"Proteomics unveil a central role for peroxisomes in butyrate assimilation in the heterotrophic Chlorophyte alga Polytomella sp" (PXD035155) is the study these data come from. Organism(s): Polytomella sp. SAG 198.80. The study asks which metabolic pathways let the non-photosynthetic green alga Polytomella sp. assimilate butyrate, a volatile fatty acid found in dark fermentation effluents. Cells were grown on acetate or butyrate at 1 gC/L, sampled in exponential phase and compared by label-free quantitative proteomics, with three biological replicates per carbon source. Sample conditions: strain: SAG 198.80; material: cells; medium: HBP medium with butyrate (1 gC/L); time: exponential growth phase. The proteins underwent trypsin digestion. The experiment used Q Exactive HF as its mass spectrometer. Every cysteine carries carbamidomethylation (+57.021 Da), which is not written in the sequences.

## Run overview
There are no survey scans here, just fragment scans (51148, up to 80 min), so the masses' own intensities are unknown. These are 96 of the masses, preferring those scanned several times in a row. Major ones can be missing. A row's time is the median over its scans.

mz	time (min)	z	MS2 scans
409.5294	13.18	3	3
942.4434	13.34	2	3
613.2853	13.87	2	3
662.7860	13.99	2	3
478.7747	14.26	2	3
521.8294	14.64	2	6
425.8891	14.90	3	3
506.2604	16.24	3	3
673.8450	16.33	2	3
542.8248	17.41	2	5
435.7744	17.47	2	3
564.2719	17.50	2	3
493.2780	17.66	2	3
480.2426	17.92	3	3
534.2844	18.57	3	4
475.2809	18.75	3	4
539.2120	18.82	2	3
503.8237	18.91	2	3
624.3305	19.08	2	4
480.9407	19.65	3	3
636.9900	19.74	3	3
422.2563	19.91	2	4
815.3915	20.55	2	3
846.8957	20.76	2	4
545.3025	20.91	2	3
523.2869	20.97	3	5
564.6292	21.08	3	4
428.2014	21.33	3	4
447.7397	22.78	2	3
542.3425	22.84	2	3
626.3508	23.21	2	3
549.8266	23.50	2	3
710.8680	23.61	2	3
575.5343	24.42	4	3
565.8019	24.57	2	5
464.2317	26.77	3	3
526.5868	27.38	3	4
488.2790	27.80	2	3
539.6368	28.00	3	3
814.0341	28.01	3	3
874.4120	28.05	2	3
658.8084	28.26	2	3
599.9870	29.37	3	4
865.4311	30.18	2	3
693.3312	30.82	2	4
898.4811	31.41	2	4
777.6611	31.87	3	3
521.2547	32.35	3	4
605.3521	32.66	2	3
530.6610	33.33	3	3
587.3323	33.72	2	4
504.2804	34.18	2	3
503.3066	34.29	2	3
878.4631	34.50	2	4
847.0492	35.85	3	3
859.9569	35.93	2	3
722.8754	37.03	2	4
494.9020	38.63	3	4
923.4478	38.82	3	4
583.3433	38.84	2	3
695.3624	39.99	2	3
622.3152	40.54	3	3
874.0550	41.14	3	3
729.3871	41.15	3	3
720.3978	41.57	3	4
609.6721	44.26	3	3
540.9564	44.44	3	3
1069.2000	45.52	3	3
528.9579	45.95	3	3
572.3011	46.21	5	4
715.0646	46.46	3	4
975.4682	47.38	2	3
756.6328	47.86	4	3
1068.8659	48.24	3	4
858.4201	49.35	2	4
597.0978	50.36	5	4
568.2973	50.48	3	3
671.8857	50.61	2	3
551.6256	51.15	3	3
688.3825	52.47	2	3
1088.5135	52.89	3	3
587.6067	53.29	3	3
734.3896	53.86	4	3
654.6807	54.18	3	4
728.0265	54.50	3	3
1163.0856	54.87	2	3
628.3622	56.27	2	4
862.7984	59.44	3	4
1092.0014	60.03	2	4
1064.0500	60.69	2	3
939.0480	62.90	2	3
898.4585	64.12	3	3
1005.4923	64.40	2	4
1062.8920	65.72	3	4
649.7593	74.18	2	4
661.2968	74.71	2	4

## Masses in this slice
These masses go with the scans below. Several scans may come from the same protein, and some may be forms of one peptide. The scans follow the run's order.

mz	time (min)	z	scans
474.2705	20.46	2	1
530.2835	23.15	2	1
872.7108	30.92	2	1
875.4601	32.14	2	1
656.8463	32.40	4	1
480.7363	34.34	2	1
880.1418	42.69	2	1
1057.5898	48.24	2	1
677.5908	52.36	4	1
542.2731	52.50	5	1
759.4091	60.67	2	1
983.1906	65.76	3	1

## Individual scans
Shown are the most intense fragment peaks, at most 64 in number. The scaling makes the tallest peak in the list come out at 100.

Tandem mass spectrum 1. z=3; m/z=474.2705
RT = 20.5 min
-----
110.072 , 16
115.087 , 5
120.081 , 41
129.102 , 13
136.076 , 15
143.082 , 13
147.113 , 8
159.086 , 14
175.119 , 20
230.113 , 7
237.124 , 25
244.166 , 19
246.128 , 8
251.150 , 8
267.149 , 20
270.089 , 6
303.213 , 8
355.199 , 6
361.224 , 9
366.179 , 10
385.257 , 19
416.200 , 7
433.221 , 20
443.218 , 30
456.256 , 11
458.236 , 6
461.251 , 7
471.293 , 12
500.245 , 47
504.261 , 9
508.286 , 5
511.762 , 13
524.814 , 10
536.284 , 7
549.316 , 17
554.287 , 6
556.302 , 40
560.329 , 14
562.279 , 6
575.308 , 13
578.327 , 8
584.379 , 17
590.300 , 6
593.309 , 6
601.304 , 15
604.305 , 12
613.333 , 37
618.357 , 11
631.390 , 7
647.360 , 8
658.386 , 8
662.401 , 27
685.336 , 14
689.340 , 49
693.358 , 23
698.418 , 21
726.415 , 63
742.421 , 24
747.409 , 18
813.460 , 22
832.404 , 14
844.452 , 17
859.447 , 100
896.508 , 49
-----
Possible identities:
  AASAAVDLHIVQPK at M+1 | 90%
Fragment ions: 147.113 [y1]; 244.166 [y2]; 471.293 [y4]; 584.379 [y5]; 361.224 [y6^2+]; 524.814 [y9^2+]; 560.329 [y10^2+]; 143.082 [b2]; 230.113 [b3]; 129.102 [y1-H2O]; 355.199 [y3-NH3]; 115.087 [a2]; 110.072 [H immonium]

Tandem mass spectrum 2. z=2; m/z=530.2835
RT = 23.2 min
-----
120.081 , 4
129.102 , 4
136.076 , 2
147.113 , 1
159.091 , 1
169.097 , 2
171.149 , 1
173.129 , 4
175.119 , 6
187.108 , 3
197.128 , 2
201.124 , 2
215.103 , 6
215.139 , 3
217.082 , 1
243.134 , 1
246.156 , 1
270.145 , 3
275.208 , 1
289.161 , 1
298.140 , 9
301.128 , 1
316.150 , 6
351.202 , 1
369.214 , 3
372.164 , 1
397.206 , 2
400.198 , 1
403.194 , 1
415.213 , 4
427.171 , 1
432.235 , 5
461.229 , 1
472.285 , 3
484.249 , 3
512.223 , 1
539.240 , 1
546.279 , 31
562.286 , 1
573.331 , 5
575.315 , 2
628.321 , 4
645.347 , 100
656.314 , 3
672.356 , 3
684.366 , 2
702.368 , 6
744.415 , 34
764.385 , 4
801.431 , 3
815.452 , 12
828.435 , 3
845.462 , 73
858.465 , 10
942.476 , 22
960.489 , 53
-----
Possible identities:
  VDTVVNWAR | 99%
Fragment ions: 175.119 [y1]; 246.156 [y2]; 432.235 [y3]; 546.279 [y4]; 645.347 [y5]; 744.415 [y6]; 845.462 [y7]; 960.489 [y8]; 215.103 [b2]; 316.150 [b3]; 828.435 [y7-NH3]; 942.476 [y8-H2O]; 298.140 [b3-H2O]; 397.206 [b4-H2O]; 187.108 [a2]; 173.129 [TV-CO internal]; 201.124 [TV internal]; 217.082 [DT internal]; 301.128 [NW internal]; 372.164 [NWA internal]; 400.198 [VNW internal]; 159.091 [W immonium]

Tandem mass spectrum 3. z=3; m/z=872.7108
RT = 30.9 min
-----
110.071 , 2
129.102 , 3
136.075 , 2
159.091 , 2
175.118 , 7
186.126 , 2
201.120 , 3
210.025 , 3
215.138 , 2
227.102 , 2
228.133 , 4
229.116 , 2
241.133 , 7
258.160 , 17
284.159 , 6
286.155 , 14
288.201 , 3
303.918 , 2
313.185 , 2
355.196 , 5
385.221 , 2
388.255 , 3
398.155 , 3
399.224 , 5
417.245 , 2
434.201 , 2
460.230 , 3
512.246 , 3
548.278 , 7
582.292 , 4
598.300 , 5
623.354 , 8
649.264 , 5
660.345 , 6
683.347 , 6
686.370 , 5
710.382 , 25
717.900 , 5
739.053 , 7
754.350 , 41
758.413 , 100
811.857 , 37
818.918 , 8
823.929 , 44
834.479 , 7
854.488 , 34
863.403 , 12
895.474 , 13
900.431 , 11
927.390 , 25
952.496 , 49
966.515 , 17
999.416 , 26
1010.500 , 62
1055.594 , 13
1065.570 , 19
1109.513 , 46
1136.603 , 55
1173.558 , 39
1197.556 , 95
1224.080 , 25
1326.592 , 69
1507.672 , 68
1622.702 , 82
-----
Possible identities:
  WVVSM(ox)GSCAN(deam)GGGYYHYSYSVVR | 99%
Fragment ions: 175.118 [y1]; 623.354 [y5]; 710.382 [y6]; 1010.500 [y8]; 1173.558 [y9]; 1507.672 [y13]; 754.350 [y13^2+]; 1622.702 [y14]; 811.857 [y14^2+]; 927.390 [y16^2+]; 999.416 [y18^2+]; 286.155 [b2]; 385.221 [b3]; 258.160 [a2]; 110.071 [H immonium]; 136.075 [Y immonium]; 159.091 [W immonium]

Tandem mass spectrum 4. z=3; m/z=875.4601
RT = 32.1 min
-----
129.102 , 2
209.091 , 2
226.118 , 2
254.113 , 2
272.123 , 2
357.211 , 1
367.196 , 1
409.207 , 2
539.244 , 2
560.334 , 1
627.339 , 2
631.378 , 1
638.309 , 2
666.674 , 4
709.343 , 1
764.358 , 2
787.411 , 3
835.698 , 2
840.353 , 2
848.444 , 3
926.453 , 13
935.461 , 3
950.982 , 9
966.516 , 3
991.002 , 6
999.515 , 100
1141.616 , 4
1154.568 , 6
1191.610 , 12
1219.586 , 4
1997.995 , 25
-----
Possible identities:
  NKPSSIPPVDEYRPPVPLVNYDK | 90%
Fragment ions: 539.244 [y4]; 638.309 [y5]; 848.444 [y7]; 1141.616 [y10]; 950.982 [y16^2+]; 1997.995 [y17]; 999.515 [y17^2+]; 1191.610 [y21^2+]; 627.339 [b6]; 129.102 [y1-H2O]; 367.196 [y6-H2O^2+]; 991.002 [y17-NH3^2+]; 226.118 [b2-NH3]; 254.113 [PSS-H2O internal]; 272.123 [PSS internal]; 409.207 [PPVD internal]

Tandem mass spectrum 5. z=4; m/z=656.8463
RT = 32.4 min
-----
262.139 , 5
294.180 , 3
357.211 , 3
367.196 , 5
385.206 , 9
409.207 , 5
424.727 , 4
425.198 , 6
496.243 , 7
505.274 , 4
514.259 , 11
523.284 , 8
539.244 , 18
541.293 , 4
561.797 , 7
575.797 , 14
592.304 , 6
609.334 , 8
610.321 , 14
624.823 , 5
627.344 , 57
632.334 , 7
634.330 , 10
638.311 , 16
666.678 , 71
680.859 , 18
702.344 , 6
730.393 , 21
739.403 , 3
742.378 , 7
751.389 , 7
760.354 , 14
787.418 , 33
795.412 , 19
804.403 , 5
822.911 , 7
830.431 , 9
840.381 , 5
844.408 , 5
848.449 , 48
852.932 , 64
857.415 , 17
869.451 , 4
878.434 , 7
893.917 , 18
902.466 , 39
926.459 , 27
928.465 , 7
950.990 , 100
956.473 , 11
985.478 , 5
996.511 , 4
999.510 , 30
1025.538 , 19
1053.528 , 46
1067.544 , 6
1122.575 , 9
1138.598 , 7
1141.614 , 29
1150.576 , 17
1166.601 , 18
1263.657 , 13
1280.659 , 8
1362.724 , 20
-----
Same neutral mass as scan 4, in a different charge state and at about the same time. Shared peaks include scan 4's b6, y4, y5, y7, y10, y16^2+ and y17^2+.
Possible identities:
  NKPSSIPPVDEYRPPVPLVNYDK | 99%
Fragment ions: 262.139 [y2]; 425.198 [y3]; 539.244 [y4]; 638.311 [y5]; 751.389 [y6]; 848.449 [y7]; 424.727 [y7^2+]; 1141.614 [y10]; 795.412 [y13^2+]; 852.932 [y14^2+]; 902.466 [y15^2+]; 950.990 [y16^2+]; 634.330 [y16^3+]; 999.510 [y17^2+]; 666.678 [y17^3+]; 514.259 [b5]; 627.344 [b6]; 742.378 [b13^2+]; 367.196 [y6-H2O^2+]; 830.431 [y7-H2O]; 844.408 [y14-NH3^2+]; 496.243 [b5-H2O]; 609.334 [b6-H2O]; 610.321 [b6-NH3]; 294.180 [PPV internal]; 385.206 [PSSI internal]; 409.207 [PPVD internal]; 702.344 [PLVNYD internal]; 760.354 [PVDEYR internal]

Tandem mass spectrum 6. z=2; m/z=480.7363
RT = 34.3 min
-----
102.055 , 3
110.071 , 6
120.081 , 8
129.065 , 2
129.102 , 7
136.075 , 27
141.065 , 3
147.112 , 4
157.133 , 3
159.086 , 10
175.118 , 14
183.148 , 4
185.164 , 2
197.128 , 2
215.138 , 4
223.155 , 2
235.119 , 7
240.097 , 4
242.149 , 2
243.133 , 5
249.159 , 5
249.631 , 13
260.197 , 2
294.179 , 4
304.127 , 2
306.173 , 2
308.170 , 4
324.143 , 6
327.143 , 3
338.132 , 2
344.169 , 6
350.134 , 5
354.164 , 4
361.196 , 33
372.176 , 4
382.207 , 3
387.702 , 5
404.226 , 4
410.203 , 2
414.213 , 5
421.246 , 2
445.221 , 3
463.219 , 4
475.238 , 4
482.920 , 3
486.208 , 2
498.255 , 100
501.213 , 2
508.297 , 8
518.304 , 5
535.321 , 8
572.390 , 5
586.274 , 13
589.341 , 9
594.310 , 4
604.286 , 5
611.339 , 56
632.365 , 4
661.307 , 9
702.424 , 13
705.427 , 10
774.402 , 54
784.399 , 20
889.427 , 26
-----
Possible identities:
  ADYIHWR | 99%
Fragment ions: 175.118 [y1]; 361.196 [y2]; 498.255 [y3]; 611.339 [y4]; 306.173 [y4^2+]; 774.402 [y5]; 387.702 [y5^2+]; 889.427 [y6]; 445.221 [y6^2+]; 350.134 [b3]; 463.219 [b4]; 344.169 [y2-NH3]; 594.310 [y4-NH3]; 324.143 [HW internal]; 414.213 [YIH internal]; 110.071 [H immonium]; 136.075 [Y immonium]

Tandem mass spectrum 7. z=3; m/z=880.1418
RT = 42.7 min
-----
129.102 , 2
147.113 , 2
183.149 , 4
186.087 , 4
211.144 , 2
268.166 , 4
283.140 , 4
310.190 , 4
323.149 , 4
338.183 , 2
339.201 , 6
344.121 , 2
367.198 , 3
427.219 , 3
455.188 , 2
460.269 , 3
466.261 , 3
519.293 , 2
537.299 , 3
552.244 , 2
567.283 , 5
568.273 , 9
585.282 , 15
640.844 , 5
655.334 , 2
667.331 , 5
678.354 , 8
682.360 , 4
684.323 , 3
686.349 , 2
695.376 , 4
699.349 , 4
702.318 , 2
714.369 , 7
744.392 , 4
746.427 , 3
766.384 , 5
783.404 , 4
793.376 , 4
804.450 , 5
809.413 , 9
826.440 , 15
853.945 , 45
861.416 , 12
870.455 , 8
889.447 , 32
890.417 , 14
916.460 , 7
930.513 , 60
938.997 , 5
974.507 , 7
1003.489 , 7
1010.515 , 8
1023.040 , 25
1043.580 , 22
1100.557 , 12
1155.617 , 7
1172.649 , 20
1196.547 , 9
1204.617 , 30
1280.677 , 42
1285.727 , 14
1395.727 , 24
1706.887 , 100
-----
Possible identities:
  GQPLPTPAVAPITDPEHLATEAATIK | 90%
Fragment ions: 147.113 [y1]; 804.450 [y8]; 1280.677 [y12]; 640.844 [y12^2+]; 1395.727 [y13]; 1706.887 [y16]; 853.945 [y16^2+]; 938.997 [y18^2+]; 974.507 [y19^2+]; 1023.040 [y20^2+]; 186.087 [b2]; 283.140 [b3]; 129.102 [y1-H2O]; 519.293 [y10-NH3^2+]; 744.392 [b8-H2O]; 268.166 [PAV internal]; 339.201 [QPL internal]; 367.198 [PTPA internal]; 427.219 [PITD internal]; 466.261 [PTPAV internal]; 537.299 [PTPAVA internal]

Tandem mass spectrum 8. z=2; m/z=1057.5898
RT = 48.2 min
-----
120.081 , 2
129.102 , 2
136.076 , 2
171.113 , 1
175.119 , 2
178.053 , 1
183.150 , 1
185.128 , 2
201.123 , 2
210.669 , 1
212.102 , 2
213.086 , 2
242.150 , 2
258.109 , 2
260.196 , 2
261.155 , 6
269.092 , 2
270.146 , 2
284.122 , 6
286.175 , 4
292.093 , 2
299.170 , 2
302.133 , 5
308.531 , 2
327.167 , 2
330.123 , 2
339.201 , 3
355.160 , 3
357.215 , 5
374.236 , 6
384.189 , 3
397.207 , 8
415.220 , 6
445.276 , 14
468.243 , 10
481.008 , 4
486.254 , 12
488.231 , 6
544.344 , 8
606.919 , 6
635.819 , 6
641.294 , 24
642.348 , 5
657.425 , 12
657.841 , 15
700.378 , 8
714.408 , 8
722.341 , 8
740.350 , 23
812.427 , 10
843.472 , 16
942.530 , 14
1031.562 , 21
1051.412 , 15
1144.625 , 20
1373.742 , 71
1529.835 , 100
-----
Possible identities:
  ETALAVGVTQLSTADIVAINK | 99%
Fragment ions: 261.155 [y2]; 374.236 [y3]; 445.276 [y4]; 544.344 [y5]; 657.425 [y6]; 843.472 [y8]; 1031.562 [y10]; 1373.742 [y13]; 1529.835 [y15]; 942.530 [y19^2+]; 302.133 [b3]; 415.220 [b4]; 486.254 [b5]; 642.348 [b7]; 129.102 [y1-H2O]; 357.215 [y3-NH3]; 213.086 [b2-H2O]; 284.122 [b3-H2O]; 397.207 [b4-H2O]; 468.243 [b5-H2O]; 171.113 [AV internal]; 185.128 [AL internal]; 201.123 [VT internal]; 242.150 [QL internal]; 286.175 [TAL internal]; 299.170 [AIN internal]

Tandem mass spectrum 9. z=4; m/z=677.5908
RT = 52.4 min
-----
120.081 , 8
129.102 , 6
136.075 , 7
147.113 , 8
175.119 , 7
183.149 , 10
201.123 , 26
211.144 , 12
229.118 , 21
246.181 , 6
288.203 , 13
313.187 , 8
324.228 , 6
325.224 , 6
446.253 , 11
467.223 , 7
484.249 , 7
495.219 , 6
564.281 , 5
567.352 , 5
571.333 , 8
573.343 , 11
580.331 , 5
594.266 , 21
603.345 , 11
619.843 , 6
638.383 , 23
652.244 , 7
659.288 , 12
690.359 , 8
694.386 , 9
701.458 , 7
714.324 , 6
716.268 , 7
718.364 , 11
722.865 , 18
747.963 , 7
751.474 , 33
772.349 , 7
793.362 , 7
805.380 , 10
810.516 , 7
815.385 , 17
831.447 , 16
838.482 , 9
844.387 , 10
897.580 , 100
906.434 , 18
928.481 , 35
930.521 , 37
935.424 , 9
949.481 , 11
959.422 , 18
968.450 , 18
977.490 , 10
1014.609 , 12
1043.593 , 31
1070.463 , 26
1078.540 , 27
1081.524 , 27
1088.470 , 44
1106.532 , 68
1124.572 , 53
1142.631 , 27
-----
Possible identities:
  VEDIHPFYADLLNVLYDKDHYK | 90%
Fragment ions: 147.113 [y1]; 690.359 [y5]; 805.380 [y6]; 968.450 [y7]; 1081.524 [y8]; 229.118 [b2]; 594.266 [b10^2+]; 129.102 [y1-H2O]; 201.123 [a2]; 120.081 [F immonium]; 136.075 [Y immonium]

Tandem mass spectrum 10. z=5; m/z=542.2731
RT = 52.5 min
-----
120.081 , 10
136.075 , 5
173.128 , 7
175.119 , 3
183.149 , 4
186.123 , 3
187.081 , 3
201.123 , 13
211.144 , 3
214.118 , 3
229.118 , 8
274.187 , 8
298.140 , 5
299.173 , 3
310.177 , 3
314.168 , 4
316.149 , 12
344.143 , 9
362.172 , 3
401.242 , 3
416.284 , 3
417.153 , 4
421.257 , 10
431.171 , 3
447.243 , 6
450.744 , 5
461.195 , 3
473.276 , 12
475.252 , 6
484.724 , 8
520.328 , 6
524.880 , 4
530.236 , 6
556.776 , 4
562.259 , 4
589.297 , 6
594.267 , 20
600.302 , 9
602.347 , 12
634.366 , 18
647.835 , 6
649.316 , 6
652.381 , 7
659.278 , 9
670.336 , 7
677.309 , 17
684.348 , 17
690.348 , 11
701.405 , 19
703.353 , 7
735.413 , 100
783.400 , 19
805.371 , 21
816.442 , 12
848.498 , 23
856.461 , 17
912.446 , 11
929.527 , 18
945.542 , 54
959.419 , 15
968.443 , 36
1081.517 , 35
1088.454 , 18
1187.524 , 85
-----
The same neutral mass as scan 9, in a different charge state and at about the same time. Shared peaks include that scan's b2, b10^2+, y5, y6, y7 and y8.
Possible identities:
  VEDIHPFYADLLNVLYDKDHYK | 99%
Fragment ions: 310.177 [y2]; 447.243 [y3]; 562.259 [y4]; 690.348 [y5]; 805.371 [y6]; 968.443 [y7]; 484.724 [y7^2+]; 1081.517 [y8]; 647.835 [y10^2+]; 229.118 [b2]; 344.143 [b3]; 1187.524 [b10]; 594.267 [b10^2+]; 201.123 [a2]; 316.149 [a3]; 120.081 [F immonium]; 136.075 [Y immonium]

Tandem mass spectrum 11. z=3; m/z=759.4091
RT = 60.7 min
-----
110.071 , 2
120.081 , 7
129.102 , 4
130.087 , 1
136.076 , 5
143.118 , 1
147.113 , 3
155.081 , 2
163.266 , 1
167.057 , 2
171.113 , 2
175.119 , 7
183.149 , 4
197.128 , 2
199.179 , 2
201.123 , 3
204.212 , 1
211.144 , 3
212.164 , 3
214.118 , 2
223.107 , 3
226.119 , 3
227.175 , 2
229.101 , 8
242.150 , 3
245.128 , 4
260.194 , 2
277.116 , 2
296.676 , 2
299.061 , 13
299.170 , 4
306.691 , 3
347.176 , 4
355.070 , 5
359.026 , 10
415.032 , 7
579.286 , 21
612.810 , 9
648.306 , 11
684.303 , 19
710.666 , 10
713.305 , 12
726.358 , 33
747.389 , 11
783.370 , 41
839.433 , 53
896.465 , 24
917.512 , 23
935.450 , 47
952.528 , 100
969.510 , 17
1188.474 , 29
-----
Possible identities:
  M(ox)GHTQLVIVNNVILFFQER at M+2 | 75%
  M(ox)GHTQLVIVN(deam)NVILFFQER at M+1 | 5%
  M(ox)GHTQLVIVNN(deam)VILFFQER at M+1 | 5%
Deamidation and a 13C precursor both add about 1 Da.
Fragment ions (top candidate): 175.119 [y1]; 579.286 [y4]; 726.358 [y5]; 839.433 [y6]; 952.528 [y7]; 684.303 [b6]; 783.370 [b7]; 896.465 [b8]; 277.116 [b5-H2O^2+]; 199.179 [IL-CO internal]; 214.118 [VN internal]; 227.175 [IL internal]; 242.150 [QL internal]; 110.071 [H immonium]; 120.081 [F immonium]

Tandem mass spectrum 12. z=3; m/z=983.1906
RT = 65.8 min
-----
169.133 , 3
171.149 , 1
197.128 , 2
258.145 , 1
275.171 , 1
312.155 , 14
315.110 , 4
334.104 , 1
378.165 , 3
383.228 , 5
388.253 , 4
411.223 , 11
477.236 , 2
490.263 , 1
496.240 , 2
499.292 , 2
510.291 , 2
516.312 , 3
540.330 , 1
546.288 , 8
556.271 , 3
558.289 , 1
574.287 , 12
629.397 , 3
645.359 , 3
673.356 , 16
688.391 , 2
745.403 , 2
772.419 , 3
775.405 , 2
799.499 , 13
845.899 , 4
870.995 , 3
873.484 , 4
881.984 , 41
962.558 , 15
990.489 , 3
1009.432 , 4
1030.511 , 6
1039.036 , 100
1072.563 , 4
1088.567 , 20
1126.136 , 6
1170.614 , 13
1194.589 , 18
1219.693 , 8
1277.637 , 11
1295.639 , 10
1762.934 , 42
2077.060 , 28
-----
Possible identities:
  VVPVDVYVPGCPPTAEGLLYGLLQLQK, carrying a sodium ion in place of a proton (+21.982 Da) at an undetermined site | 40%
  something else | 60%
Fragment ions: 275.171 [y2]; 388.253 [y3]; 516.312 [y4]; 629.397 [y5]; 799.499 [y7]; 962.558 [y8]; 881.984 [y16^2+]; 2077.060 [y19]; 1039.036 [y19^2+]; 1088.567 [y20^2+]; 510.291 [b5]; 772.419 [b7]; 258.145 [y2-NH3]; 1030.511 [y19-NH3^2+]; 171.149 [a2]; 169.133 [VP-CO internal]; 197.128 [VP internal]; 312.155 [PVD internal]; 315.110 [PGC internal]; 378.165 [DVY internal]; 411.223 [VPVD internal]; 574.287 [PVDVY internal]; 673.356 [PVDVYV internal]

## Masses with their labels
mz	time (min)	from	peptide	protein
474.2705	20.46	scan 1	AASAAVDLHIVQPK at M+1	OBG-type G domain-containing protein (A0A7S0YNC4)
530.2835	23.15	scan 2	VDTVVNWAR	NADH:ubiquinone oxidoreductase-like 20kDa subunit domain-containing protein (A0A7S0V8A9)
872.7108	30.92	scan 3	WVVSM(ox)GSCAN(deam)GGGYYHYSYSVVR	NADH:ubiquinone oxidoreductase-like 20kDa subunit domain-containing protein (A0A7S0V8A9)
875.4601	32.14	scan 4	NKPSSIPPVDEYRPPVPLVNYDK	Uncharacterized protein (A0A7S0VJV3)
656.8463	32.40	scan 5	NKPSSIPPVDEYRPPVPLVNYDK	Uncharacterized protein (A0A7S0VJV3)
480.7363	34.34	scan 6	ADYIHWR	Uncharacterized protein (A0A7S0VJV3)
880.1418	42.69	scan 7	GQPLPTPAVAPITDPEHLATEAATIK	CAP-Gly domain-containing protein (A0A7S0UTP4)
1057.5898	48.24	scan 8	ETALAVGVTQLSTADIVAINK	PUA domain-containing protein (A0A7S0UUF1)
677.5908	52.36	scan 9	VEDIHPFYADLLNVLYDKDHYK	OBG-type G domain-containing protein (A0A7S0YNC4)
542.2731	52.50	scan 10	VEDIHPFYADLLNVLYDKDHYK	OBG-type G domain-containing protein (A0A7S0YNC4)
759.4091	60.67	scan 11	M(ox)GHTQLVIVNNVILFFQER at M+2 (uncertain)	PUA domain-containing protein (A0A7S0UUF1)
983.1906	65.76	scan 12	VVPVDVYVPGCPPTAEGLLYGLLQLQK and a sodium ion in place of a proton (+21.982 Da), position not fixed by the fragments (only a guess)	NADH:ubiquinone oxidoreductase-like 20kDa subunit domain-containing protein (A0A7S0V8A9), if the peptide is right

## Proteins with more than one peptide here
- Scans 1, 9 and 10: 2 peptides of OBG-type G domain-containing protein (PPAR00522_LOCUS17505, A0A7S0YNC4, Polytomella parva). These scans cover residues 42-63 and 343-356 of its 661 residues.
- Scans 2 and 3: 2 peptides of NADH:ubiquinone oxidoreductase-like 20kDa subunit domain-containing protein (PPAR00522_LOCUS14610, A0A7S0V8A9, Polytomella parva). These scans cover residues 18-26 and 97-119 of its 164 residues. Scan 12 may belong here too.
- Scans 4, 5 and 6: 2 peptides of Uncharacterized protein (PPAR00522_LOCUS21113, A0A7S0VJV3, Polytomella parva). These scans cover residues 6-35 of its 118 residues.
- Scans 8 and 11: 2 peptides of PUA domain-containing protein (PPAR00522_LOCUS8660, A0A7S0UUF1, Polytomella parva). These scans cover residues 58-76 and 143-163 of its 184 residues.